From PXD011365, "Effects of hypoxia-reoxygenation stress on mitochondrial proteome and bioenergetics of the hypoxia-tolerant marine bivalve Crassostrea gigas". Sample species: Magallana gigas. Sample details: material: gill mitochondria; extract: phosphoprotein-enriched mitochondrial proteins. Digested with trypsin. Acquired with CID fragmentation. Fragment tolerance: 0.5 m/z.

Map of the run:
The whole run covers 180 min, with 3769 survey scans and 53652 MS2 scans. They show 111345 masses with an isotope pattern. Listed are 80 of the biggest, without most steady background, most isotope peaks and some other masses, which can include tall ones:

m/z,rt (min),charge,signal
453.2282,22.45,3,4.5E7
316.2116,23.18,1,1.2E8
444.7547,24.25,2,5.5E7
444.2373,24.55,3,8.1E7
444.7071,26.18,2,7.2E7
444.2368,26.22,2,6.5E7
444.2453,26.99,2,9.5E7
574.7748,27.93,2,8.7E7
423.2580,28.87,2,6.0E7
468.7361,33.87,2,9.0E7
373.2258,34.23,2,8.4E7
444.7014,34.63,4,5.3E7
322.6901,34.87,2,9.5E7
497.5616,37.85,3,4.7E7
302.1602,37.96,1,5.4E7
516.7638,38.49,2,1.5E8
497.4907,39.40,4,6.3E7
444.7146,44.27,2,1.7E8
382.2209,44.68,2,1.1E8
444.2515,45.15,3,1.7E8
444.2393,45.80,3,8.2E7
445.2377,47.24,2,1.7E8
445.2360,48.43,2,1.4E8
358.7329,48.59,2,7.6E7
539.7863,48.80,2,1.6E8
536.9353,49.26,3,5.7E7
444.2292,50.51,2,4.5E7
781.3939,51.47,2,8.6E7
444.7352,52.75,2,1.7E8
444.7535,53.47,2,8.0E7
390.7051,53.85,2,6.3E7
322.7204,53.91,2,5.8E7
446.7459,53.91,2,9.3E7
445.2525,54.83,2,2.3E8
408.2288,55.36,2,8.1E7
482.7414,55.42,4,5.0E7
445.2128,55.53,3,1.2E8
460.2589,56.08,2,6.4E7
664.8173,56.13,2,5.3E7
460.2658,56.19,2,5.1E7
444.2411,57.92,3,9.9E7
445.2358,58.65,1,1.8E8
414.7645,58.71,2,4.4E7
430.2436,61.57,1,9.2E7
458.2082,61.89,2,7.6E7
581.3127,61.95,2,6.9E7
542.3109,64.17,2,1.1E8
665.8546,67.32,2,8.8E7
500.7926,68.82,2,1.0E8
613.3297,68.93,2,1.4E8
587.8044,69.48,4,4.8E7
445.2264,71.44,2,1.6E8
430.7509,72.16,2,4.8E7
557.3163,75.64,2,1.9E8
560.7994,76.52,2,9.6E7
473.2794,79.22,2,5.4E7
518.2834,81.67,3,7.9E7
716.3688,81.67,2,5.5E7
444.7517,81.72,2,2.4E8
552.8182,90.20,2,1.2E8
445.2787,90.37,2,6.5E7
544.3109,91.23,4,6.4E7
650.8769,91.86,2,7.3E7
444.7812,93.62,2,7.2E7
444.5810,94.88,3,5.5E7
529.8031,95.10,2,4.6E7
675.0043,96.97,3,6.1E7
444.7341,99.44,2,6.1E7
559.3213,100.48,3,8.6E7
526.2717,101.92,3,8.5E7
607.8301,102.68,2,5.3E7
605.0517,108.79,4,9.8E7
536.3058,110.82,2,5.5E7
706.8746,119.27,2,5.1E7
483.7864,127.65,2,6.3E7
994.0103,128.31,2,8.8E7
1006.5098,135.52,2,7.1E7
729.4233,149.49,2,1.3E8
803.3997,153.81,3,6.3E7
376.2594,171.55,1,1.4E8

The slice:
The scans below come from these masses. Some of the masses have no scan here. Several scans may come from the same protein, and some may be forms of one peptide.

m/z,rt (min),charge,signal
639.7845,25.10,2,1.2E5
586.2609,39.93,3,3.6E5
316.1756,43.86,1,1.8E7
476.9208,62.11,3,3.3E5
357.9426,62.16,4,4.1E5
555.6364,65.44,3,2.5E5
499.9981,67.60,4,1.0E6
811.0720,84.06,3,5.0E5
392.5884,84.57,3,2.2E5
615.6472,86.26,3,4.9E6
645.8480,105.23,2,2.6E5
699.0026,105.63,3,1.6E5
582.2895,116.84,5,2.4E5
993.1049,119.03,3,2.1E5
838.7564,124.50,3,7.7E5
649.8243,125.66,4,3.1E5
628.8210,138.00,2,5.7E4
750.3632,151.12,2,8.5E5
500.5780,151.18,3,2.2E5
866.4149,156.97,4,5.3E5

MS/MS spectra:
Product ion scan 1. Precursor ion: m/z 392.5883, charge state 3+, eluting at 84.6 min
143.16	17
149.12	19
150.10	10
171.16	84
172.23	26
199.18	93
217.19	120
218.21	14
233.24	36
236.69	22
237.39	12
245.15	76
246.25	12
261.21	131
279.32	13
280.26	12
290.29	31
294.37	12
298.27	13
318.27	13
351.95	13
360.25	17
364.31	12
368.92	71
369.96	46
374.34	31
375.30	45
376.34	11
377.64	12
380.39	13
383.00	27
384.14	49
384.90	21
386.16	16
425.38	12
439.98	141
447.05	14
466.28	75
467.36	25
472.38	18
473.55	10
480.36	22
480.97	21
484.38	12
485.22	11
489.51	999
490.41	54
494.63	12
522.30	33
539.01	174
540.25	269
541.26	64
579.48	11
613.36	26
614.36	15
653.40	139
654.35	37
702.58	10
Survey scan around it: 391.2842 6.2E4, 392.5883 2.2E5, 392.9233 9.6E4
Peptide candidates:
#1 VVVPALLSLHK (confidence 0.99)
Assignments: y9++ 489.51, y10++ 539.01, y8++ 439.98, y7+++ 261.21, b2+ 199.18, a2+ 171.16

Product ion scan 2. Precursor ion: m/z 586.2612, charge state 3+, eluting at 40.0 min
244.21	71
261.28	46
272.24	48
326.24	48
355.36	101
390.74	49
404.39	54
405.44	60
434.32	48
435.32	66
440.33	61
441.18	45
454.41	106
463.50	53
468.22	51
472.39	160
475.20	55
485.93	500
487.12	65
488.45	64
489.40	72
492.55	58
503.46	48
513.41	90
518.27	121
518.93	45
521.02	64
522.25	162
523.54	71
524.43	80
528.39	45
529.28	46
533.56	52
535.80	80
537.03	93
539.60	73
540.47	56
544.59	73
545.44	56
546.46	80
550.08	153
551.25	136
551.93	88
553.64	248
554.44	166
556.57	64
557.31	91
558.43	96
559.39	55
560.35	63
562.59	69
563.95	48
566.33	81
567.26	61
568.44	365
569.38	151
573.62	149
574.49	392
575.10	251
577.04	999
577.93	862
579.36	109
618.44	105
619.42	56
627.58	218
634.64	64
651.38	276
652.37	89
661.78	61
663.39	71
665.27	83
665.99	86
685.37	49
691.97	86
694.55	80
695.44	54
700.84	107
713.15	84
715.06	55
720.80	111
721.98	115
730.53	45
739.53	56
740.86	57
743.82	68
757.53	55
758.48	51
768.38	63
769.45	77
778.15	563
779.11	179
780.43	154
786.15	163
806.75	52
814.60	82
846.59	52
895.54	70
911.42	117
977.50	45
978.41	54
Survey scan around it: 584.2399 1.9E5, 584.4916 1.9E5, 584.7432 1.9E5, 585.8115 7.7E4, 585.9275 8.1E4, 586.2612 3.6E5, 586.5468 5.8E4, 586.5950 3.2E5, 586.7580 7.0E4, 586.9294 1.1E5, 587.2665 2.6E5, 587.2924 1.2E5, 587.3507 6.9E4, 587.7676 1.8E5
Peptide candidates:
#1 ADQLKEEYEESC[+71.0371]NK (confidence 0.75)
Assignments: y5+ 651.38, y12++ 786.15, y4+ 522.25, y7++ 472.39, y6+ 780.43, y11++ 721.98, b10++ 618.44, y8++ 537.03, y5+ 13C 652.37, y10++ 665.27, b7+ 814.60, y3+ 435.32, b6+ 685.37, y2+ 261.28, b8+ 977.50

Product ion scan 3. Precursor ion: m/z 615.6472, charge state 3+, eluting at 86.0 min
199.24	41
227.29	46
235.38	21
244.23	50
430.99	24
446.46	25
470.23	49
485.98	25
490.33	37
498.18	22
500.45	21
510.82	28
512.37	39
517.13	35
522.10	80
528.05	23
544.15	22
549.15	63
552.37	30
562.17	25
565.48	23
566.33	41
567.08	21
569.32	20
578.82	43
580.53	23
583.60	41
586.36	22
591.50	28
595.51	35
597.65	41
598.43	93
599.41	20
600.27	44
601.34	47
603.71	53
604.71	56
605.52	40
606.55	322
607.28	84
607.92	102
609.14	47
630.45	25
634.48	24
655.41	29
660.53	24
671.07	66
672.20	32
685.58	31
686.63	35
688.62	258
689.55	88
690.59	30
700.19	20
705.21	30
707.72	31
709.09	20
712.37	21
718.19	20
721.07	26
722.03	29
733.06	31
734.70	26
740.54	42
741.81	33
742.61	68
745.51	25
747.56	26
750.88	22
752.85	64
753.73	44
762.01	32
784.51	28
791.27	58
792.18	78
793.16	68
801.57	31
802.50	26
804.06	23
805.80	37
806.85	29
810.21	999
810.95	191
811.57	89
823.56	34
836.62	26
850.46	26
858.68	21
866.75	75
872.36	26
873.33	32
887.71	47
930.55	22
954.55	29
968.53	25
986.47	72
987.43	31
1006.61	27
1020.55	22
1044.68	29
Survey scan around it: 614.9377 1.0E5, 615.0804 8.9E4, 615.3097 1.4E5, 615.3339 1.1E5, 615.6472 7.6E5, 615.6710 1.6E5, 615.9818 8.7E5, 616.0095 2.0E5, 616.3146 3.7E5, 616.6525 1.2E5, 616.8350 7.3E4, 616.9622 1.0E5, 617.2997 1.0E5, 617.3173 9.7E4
Peptide candidates: no peptide assigned

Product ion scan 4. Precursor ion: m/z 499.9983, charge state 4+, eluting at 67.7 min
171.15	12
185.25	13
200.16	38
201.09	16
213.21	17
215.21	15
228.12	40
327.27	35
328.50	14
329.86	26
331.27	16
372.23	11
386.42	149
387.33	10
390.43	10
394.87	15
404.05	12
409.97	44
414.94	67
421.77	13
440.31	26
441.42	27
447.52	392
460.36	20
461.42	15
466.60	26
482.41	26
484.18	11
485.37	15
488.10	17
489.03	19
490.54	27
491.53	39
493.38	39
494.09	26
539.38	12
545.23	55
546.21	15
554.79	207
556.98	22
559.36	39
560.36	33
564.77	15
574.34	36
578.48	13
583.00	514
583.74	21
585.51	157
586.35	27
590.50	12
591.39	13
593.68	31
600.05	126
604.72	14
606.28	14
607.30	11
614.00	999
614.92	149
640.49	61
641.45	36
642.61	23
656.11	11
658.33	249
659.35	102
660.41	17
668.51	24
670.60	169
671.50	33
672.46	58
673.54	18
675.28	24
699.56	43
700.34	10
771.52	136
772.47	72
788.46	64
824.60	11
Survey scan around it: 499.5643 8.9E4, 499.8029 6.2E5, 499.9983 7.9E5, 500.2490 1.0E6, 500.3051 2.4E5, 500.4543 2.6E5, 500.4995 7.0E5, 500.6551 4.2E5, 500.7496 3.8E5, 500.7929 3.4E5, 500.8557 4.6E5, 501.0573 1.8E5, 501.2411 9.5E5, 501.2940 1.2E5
Peptide candidates:
#1 AEADTGLIGGSQSHEFHLK (confidence 0.99)
Assignments: y11++ 614.00, y12+++ 447.52, b7+ 658.33, y12++ 670.60, y10++ or b13-H2O++ 585.51, b8++ 386.42, b8+ 771.52, y17+++ 600.05, b7+ 13C 659.35, b8+ 13C 772.47, b6+ 545.23, y9++ 556.98, b6+ 13C 546.21

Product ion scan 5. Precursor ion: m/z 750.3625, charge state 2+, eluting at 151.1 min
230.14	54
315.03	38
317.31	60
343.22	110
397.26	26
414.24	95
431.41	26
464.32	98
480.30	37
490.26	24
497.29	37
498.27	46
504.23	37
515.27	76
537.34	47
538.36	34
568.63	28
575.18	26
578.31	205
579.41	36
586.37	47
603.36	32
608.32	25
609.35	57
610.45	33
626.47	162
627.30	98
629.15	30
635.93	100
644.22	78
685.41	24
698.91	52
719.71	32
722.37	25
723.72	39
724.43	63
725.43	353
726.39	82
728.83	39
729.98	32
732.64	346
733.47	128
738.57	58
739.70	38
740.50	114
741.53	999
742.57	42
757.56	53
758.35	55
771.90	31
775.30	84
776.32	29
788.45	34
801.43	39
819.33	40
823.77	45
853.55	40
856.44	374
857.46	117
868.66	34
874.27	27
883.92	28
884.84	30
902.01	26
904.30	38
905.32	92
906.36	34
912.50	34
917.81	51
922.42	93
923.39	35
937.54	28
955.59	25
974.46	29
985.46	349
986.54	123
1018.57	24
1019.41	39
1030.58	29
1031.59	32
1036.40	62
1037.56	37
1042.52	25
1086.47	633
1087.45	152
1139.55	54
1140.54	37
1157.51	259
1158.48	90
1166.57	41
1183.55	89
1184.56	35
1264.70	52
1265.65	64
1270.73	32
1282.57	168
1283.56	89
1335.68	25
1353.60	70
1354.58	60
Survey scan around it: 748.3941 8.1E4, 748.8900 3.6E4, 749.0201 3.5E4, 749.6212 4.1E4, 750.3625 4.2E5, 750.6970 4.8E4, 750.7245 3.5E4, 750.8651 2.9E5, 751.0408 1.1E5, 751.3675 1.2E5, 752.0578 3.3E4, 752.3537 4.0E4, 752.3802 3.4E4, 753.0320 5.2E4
Peptide candidates:
#1 DNLATEMFNFVAK (confidence 0.99)
Assignments: p-H2O++ 741.53, y9+ 1086.47, y7+ 856.44, y6+ 725.43, y8+ 985.46, y10+ 1157.51, y5+ 578.31, b11+ 1282.57, y9+ 13C 1087.45, y8+ 13C 986.54, y7+ 13C 857.46, b3+ 343.22, y11++ 635.93, y4+ 464.32, b4+ 414.24, b8+ 922.42, b8-NH3+ 905.32, y10+ 13C 1158.48, b11+ 13C 1283.56, b10+ 1183.55, b7+ 775.30, y6+ 13C 726.39, b6+ 644.22, b5+ 515.27, b12+ 1353.60, b11-NH3+ 1265.65, b9+ 1036.40, b12+ 13C 1354.58, y3+ 317.31, b7-NH3+ 758.35, y10-H2O+ 1139.55, b2+ 230.14, b5-NH3+ 498.27, b10-NH3+ 1166.57, b9-NH3+ 1019.41, b8-H2O+ 904.30, b5-H2O+ 497.29, b9+ 13C 1037.56, b8+ 13C 923.39, b10+ 13C 1184.56, b8-NH3+ 13C 906.36, y11+ 1270.73, b7+ 13C 776.32, b4-NH3+ 397.26, b12-H2O+ 1335.68

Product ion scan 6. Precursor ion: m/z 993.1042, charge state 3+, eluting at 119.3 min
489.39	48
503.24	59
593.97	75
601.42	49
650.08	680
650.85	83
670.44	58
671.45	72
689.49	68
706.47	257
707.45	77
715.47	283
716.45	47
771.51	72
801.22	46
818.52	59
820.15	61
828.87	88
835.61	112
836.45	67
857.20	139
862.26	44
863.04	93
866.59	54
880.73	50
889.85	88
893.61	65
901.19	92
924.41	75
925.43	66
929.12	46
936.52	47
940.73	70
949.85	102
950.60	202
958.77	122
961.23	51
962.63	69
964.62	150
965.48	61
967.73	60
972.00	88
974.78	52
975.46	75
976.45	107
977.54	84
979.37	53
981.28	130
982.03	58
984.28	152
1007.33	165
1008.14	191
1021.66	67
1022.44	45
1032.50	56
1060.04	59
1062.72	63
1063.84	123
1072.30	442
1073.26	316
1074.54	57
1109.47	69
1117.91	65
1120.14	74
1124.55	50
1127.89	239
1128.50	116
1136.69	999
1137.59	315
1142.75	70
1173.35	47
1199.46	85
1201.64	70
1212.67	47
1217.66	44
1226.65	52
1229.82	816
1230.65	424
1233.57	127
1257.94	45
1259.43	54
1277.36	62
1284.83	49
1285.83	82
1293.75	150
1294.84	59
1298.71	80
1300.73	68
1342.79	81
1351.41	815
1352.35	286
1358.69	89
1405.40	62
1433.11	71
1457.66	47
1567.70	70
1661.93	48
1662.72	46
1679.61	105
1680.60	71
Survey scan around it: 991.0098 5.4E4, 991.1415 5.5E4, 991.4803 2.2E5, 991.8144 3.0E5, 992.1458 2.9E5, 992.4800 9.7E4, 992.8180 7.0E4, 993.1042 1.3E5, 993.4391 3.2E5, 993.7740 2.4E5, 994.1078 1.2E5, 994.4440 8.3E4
Peptide candidates:
#1 LYDQWEENDDEELPEDELPEWKR (confidence 0.99)
Assignments: y18++ 1136.69, y19++ 1229.82, y21++ 1351.41, y10++ 650.08, y17++ 1072.30, y5+ 715.47, b5+ or y11++ 706.47, y15++ 950.60, y20++ 1293.75, b7+ 964.62, y13++ or b6+ 835.61, b13+ 1679.61, y20+++ 863.04, y21+++ 901.19, y10+ 1298.71, b13+ 13C 1680.60, y9+ 1201.64, b5-NH3+ 689.49, b7+ 13C 965.48, b6-NH3+ 818.52, y3+ 489.39, y5+ 13C 716.45

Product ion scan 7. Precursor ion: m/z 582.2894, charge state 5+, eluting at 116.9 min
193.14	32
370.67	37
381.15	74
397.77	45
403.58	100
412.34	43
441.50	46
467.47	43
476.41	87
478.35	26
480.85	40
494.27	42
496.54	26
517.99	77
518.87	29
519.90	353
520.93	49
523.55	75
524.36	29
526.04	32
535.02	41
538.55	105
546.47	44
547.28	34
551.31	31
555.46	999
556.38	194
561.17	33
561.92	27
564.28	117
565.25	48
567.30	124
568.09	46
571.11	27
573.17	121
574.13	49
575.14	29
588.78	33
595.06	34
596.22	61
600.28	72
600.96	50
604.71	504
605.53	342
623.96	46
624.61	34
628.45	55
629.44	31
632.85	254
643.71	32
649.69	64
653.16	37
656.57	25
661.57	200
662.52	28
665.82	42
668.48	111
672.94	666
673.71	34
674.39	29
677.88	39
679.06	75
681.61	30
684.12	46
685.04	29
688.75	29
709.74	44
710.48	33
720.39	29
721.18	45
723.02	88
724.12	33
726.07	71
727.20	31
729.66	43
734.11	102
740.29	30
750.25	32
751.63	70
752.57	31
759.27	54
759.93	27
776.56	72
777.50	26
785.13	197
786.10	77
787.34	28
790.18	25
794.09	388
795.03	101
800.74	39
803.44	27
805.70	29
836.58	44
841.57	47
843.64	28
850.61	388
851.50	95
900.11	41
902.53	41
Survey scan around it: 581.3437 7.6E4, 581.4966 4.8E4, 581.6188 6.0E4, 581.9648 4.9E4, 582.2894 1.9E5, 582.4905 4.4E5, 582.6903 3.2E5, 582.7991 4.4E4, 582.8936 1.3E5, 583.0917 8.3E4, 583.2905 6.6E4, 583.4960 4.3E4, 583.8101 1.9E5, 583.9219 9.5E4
Peptide candidates:
#1 GYC[+57.0215]LGPTHEEIVTELVASQLNFHHR (confidence 0.99)
Assignments: y9++ 555.46, y10++ 604.71, b15++ 850.61, b14++ 794.09, y8++ 519.90, y11++ 661.57, b14-H2O++ 785.13, b10++ 573.17, y7++ 476.41, b3+ 381.15, y4+ 596.22, b4+ 494.27, b5+ 551.31

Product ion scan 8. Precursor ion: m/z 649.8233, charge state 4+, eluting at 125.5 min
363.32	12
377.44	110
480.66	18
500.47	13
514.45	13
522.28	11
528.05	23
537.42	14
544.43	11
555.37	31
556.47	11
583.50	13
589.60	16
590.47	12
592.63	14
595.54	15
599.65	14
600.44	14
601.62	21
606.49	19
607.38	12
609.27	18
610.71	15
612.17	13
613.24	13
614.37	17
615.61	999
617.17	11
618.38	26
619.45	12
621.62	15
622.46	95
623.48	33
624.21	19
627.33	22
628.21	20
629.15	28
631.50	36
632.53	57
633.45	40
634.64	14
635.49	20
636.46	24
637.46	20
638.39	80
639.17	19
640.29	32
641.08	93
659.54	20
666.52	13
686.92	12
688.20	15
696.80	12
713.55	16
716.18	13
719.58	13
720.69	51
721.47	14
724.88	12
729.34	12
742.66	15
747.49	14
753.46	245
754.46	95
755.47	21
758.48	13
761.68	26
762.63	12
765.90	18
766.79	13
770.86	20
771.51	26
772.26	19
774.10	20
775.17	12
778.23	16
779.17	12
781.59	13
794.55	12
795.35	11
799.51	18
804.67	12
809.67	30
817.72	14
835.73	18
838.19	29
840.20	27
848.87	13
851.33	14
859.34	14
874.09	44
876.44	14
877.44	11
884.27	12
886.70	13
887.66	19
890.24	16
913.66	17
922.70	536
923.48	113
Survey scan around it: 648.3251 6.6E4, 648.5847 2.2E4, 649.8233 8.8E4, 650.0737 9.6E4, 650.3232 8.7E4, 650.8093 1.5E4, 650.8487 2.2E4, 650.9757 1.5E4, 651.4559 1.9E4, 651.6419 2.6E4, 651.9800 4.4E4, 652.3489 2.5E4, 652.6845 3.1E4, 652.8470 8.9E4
Peptide candidates:
#1 GRPTPLMPESVNDEVEALEHFTK (confidence 0.99)
Assignments: y16+++ 615.61, y16++ 922.70, b7+ 753.46, b7++ 377.44, b6+ 622.46, b7+ 13C 754.46, y15++ 874.09, b6+ 13C 623.48, b12++ 640.29, y14++ 809.67, y11++ 659.54

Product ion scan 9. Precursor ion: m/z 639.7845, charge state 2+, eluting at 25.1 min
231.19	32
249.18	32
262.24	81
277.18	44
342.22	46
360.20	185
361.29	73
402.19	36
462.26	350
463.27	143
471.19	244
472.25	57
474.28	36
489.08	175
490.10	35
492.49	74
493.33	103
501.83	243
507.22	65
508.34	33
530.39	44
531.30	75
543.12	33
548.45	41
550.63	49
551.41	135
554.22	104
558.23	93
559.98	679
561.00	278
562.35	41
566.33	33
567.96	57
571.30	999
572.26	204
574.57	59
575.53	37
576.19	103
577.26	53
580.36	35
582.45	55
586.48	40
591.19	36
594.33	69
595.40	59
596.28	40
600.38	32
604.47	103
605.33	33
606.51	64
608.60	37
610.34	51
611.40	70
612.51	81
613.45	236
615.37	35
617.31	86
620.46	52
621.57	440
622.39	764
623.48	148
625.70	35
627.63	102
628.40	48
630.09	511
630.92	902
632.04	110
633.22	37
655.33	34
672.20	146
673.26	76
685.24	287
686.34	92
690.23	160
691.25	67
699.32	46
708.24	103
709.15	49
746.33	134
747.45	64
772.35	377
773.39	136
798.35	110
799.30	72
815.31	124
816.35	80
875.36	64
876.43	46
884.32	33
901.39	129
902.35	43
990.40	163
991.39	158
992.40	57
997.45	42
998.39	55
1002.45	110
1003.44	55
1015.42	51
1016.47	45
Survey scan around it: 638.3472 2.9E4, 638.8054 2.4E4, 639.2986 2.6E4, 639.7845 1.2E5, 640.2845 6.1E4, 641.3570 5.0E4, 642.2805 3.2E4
Peptide candidates:
#1 EFTESNPNGQR (confidence 0.90)
Assignments: y5+ 571.30, p-H2O++ 630.92, y7+ 772.35, y6+ 685.24, y9++ 501.83, y5+ 13C 572.26, y3+ 360.20, b4-H2O+ 489.08, b6-H2O+ 690.23, y7+ 13C 773.39, y8+ or b8-H2O+ 901.39, y9+ 1002.45, y5-NH3+ 554.22, b6+ 708.24, b5-H2O+ 576.19, y6+ 13C 686.34, b5+ 594.33, b4+ 507.22, y9+ 13C 1003.44, b6+ 13C 709.15, y3-H2O+ 342.22, b2+ 277.18, y4+ 474.28, b4-H2O+ 13C 490.10, a2+ 249.18

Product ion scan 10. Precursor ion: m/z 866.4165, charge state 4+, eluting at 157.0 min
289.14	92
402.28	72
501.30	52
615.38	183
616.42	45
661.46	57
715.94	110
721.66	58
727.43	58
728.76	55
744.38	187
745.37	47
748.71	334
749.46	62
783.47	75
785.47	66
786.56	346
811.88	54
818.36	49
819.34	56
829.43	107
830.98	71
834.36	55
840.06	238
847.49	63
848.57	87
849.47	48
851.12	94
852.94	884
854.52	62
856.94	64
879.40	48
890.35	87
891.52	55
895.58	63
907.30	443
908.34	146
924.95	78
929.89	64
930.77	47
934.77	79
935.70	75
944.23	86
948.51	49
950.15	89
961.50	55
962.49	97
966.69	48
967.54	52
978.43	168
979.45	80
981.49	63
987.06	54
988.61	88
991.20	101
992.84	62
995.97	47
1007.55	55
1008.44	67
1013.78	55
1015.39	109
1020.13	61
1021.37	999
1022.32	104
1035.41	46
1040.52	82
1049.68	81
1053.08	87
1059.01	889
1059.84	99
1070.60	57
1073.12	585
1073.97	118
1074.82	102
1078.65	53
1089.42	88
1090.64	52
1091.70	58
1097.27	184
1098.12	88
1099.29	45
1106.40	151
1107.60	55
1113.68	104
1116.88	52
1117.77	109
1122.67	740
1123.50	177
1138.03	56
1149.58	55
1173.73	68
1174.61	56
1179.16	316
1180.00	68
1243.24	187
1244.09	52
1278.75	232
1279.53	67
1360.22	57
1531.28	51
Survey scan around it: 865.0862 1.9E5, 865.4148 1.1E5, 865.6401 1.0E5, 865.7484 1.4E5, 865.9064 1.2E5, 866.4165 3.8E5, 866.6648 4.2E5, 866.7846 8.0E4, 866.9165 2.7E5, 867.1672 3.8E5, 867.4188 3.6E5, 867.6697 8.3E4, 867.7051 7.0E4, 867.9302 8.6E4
Peptide candidates:
#1 DLYTFHATEEDAKTTYEEVLQAYENVLNR (confidence 0.99)
Assignments: b26+++ 1021.37, b27+++ 1059.01, b22+++ 852.94, b19++ 1122.67, b18++ 1073.12, y7+ 907.30, b20+++ 786.56, b19+++ 748.71, b20++ 1179.16, b22++ 1278.75, y6+ 744.38, b21++ 1243.24, y5+ 615.38, y8+ 978.43, y9+ 1106.40, y7+ 13C 908.34, b19-H2O++ 1113.68, y16-H2O++ 962.49, y2+ 289.14, b24+++ 950.15, y9-NH3+ 1089.42, y7-NH3+ or y23-H2O+++ 890.35, b7+ 848.57, b16++ or b24-H2O+++ 944.23, y8+ 13C 979.45, y3+ 402.28, b17++ 1008.44, b23++ 1360.22, b14++ 811.88, y4+ 501.30, b26++ 1531.28, b7+ 13C 849.47, y6+ 13C 745.37, y17++ 1035.41, y5+ 13C 616.42

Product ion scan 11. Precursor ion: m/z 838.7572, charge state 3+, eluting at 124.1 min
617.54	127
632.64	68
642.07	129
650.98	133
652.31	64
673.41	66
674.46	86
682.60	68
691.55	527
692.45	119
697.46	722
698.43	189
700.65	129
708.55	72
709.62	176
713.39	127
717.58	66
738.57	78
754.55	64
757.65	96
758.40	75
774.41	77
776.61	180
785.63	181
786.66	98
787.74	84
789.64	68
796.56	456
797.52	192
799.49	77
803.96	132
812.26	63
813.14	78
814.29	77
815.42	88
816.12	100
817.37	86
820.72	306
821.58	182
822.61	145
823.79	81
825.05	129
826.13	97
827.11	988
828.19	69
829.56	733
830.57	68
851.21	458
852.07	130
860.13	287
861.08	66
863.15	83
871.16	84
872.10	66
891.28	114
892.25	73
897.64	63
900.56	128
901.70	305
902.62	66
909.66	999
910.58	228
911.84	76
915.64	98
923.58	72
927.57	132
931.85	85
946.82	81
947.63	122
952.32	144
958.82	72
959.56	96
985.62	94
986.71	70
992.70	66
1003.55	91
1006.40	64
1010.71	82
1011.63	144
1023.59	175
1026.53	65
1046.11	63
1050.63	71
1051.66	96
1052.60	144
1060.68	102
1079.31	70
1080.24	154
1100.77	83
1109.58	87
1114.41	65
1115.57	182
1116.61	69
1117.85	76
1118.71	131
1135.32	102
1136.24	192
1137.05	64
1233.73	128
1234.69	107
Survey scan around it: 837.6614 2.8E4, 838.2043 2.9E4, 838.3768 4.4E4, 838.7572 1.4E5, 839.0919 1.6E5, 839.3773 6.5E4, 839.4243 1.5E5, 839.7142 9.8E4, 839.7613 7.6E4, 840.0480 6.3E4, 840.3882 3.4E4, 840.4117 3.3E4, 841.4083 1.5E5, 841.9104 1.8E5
Peptide candidates: no peptide assigned

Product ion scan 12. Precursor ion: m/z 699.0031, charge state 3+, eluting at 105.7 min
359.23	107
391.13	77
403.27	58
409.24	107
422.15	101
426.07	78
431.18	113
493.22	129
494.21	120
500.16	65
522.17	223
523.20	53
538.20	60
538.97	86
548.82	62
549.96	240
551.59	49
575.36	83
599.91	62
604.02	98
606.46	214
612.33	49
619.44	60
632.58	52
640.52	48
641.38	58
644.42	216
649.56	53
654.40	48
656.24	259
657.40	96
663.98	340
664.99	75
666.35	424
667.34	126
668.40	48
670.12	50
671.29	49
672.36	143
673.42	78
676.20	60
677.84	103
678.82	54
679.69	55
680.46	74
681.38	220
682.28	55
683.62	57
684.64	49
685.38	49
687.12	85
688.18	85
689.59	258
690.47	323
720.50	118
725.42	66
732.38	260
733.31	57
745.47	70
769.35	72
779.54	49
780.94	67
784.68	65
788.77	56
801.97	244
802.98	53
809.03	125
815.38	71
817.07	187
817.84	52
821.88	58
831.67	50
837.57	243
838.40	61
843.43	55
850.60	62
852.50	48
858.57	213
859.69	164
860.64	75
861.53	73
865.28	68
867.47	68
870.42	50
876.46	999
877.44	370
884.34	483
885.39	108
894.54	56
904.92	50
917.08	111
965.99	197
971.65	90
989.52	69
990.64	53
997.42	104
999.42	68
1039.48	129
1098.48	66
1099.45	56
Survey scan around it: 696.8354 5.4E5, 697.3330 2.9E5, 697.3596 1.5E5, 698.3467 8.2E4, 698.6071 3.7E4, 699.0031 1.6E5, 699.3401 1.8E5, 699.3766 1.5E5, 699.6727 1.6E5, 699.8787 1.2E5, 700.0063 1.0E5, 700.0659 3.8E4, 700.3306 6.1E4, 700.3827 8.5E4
Peptide candidates:
#1 AVEREDGLEVIDIYADC[+57.0215]K (confidence 0.99)
Assignments: y7+ 884.34, b12++ 663.98, y5+ 656.24, b14++ 801.97, b15++ 837.57, b10++ 549.96, b11++ 606.46, b17-H2O++ 965.99, a6+ 672.36, y4+ 493.22, b13++ 720.50, y7+ 13C 885.39, y8+ 997.42, y3+ 422.15, y5+ 13C 657.40, y6+ 769.35, b9+ 999.42, b10+ 1098.48, b10+ 13C 1099.45, b8+ 870.42

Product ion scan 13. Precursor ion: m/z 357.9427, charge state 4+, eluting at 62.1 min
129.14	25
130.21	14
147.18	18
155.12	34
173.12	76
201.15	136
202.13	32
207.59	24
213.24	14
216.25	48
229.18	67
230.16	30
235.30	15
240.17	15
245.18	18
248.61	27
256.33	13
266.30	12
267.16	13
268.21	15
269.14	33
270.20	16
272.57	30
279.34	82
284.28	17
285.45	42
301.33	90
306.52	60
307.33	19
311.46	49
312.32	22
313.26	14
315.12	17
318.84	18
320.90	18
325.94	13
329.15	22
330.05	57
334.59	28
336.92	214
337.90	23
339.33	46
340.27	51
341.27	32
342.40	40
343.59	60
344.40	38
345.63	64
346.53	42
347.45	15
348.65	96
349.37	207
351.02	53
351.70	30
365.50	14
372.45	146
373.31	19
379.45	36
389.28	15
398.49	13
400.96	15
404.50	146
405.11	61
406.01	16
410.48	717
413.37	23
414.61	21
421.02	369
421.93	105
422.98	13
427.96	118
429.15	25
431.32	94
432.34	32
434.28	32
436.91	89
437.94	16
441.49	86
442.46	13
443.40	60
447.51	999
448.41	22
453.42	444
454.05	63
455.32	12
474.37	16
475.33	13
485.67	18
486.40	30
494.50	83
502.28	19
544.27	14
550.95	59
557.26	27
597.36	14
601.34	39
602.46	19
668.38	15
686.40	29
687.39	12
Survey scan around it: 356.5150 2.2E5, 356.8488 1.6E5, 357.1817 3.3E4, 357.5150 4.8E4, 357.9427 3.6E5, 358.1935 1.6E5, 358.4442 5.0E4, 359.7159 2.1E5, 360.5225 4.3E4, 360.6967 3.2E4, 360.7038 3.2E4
Peptide candidates:
#1 AEKLDEAAGLFHK (confidence 0.99)
Assignments: y11+++ 410.48, y12+++ 453.42, y6++ 336.92, y7++ 372.45, b2+ 201.15, y8-H2O++ 427.96, y3+ 431.32, y5++ or a3+ 301.33, y8++ 436.91, y9++ 494.50, b5++ 279.34, a2+ 173.12, y5+ 601.34, y3+ 13C 432.34, b6+ 686.40, b5+ 557.26, b3+ 329.15, y5+ 13C 602.46, b6+ 13C 687.39

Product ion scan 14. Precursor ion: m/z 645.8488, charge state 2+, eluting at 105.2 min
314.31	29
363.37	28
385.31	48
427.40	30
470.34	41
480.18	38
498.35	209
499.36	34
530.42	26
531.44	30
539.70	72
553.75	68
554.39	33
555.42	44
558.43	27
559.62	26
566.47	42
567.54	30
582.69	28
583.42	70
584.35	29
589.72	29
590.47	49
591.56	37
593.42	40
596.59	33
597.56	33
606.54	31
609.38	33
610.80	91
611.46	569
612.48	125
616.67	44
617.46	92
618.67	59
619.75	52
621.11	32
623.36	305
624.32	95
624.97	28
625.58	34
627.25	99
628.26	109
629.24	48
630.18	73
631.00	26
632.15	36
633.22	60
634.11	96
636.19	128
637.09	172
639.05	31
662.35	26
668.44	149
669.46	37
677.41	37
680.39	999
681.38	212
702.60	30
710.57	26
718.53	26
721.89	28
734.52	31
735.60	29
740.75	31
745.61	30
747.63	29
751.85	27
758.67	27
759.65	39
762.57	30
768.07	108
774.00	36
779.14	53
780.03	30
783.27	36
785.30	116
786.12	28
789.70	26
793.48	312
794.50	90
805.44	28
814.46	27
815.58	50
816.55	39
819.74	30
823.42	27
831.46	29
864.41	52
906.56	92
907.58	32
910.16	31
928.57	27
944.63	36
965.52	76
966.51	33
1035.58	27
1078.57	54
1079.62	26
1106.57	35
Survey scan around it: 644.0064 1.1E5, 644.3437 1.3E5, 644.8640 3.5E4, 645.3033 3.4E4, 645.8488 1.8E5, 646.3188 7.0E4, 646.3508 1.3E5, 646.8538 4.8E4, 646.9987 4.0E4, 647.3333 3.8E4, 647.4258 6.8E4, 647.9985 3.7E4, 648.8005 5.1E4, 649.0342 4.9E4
Peptide candidates:
#1 ALAELIGPYGMR (confidence 0.99)
Assignments: y6+ 680.39, b6+ 611.46, y7+ 793.48, y5+ 623.36, y6+ 13C 681.38, b5+ 498.35, p-H2O++ 637.09, b7+ 668.44, b6+ 13C 612.48, y5+ 13C 624.32, y8+ 906.56, y11++ 610.80, y7+ 13C 794.50, b4+ 385.31, a5+ 470.34, b6-H2O+ 593.42, b7+ 13C 669.46, y10+ 1106.57, b5+ 13C 499.36, y8+ 13C 907.58, b9+ 928.57, y9+ 1035.58

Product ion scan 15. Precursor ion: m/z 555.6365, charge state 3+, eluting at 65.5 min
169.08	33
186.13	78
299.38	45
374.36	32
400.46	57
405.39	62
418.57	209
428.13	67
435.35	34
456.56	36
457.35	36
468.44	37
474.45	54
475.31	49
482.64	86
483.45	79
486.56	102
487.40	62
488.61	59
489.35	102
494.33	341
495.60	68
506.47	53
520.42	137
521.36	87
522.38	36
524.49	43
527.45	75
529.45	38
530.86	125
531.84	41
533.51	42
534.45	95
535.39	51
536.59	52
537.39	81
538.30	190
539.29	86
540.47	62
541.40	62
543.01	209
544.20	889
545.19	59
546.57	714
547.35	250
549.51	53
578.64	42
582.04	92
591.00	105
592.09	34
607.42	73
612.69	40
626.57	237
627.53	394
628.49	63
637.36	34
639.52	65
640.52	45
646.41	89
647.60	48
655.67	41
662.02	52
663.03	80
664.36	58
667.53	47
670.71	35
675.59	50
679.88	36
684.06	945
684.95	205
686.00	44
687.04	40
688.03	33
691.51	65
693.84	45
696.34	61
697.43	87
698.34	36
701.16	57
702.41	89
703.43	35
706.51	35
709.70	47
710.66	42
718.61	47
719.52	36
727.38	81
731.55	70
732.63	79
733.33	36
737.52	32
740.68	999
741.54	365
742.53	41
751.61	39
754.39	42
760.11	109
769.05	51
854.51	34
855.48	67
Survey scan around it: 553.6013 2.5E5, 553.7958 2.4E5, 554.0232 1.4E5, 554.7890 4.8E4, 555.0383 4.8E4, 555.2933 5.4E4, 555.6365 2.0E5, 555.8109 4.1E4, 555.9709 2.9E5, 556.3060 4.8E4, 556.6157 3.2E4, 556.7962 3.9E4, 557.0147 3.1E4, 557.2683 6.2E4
Peptide candidates:
#1 GQLGELKEIAHDNIK (confidence 0.99)
Assignments: y13++ 740.68, y12++ 684.06, y13+++ 494.33, y5+ 626.57, b10++ 520.42, b14++ 760.11, y10++ 591.00, y4+ 489.35, y9++ 534.45, y10-H2O++ 582.04, b12++ or y11-H2O++ 646.41, y6+ 697.43, b2+ 186.13, b8+ 855.48, b3+ 299.38, y6+ 13C 698.34, y3+ 374.36

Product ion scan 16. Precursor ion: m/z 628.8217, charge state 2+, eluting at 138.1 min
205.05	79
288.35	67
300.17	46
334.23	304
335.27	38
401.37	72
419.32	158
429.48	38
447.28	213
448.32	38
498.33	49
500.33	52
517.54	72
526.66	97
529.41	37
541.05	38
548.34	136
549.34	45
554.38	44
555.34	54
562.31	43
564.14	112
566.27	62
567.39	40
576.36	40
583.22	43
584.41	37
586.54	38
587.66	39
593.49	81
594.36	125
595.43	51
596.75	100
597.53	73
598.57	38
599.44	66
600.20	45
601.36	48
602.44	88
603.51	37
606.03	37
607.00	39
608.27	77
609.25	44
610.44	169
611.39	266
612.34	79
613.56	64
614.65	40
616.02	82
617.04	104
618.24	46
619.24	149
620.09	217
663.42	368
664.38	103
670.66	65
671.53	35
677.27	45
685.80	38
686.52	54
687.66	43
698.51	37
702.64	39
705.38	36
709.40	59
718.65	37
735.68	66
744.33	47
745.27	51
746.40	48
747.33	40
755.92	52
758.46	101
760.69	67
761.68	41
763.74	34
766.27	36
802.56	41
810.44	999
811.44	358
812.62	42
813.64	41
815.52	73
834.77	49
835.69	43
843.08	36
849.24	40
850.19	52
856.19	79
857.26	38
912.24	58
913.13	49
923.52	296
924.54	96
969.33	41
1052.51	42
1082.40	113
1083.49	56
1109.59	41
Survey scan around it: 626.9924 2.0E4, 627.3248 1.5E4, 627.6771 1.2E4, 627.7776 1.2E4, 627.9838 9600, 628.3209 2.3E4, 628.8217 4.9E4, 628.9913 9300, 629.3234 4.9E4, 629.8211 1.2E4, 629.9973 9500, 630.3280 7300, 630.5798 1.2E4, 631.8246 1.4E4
Peptide candidates: unassigned

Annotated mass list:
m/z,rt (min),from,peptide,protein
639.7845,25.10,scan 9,EFTESNPNGQR,Purple acid phosphatase (A0A8W8K246)
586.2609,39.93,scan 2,ADQLKEEYEESC[+71.0371]NK (uncertain),"Rho GTPase-activating protein 17 (K1RNK8), if the peptide is right"
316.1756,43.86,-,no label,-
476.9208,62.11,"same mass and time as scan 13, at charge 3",AEKLDEAAGLFHK,V-SNARE coiled-coil homology domain-containing protein (A0A8W8MY86)
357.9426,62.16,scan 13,AEKLDEAAGLFHK,V-SNARE coiled-coil homology domain-containing protein (A0A8W8MY86)
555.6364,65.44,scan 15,GQLGELKEIAHDNIK,V-SNARE coiled-coil homology domain-containing protein (A0A8W8MY86)
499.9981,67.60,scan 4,AEADTGLIGGSQSHEFHLK,"Probable proline--tRNA ligase, mitochondrial (K1RN82)"
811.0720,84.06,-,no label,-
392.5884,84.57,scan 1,VVVPALLSLHK,Membrane-associated protein Hem (A0A8W8N5M6)
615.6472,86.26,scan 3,no label,-
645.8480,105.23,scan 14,ALAELIGPYGMR,Membrane-associated protein Hem (A0A8W8N5M6)
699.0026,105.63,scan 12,AVEREDGLEVIDIYADC[+57.0215]K,"Probable proline--tRNA ligase, mitochondrial (K1RN82)"
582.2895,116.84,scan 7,GYC[+57.0215]LGPTHEEIVTELVASQLNFHHR,"Probable proline--tRNA ligase, mitochondrial (K1RN82)"
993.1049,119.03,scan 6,LYDQWEENDDEELPEDELPEWKR,LDLR chaperone MESD (A0A8W8P4T7)
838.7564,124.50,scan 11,no label,-
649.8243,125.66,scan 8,GRPTPLMPESVNDEVEALEHFTK,FAS-associated factor 1 (A0A8W8LCC6)
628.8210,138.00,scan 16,no label,-
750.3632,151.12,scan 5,DNLATEMFNFVAK,Rho GTPase-activating protein 17 (K1RNK8)
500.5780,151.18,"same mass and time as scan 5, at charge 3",DNLATEMFNFVAK,Rho GTPase-activating protein 17 (K1RNK8)
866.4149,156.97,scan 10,DLYTFHATEEDAKTTYEEVLQAYENVLNR,"a variant or close relative of Probable proline--tRNA ligase, mitochondrial (K1RN82)"

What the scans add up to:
- Scans 1 and 14: 2 peptides of Membrane-associated protein Hem (A0A8W8N5M6, Magallana gigas). These scans cover residues 236-246 and 887-898 of its 1195 residues.
- Scans 4, 7, 10 and 12: 4 peptides of Probable proline--tRNA ligase, mitochondrial (CGI_10019275, K1RN82, Magallana gigas) or of its close relatives.
- Scans 13 and 15: 2 peptides of V-SNARE coiled-coil homology domain-containing protein (A0A8W8MY86, Magallana gigas). These scans cover residues 706-720 and 736-748 of its 818 residues.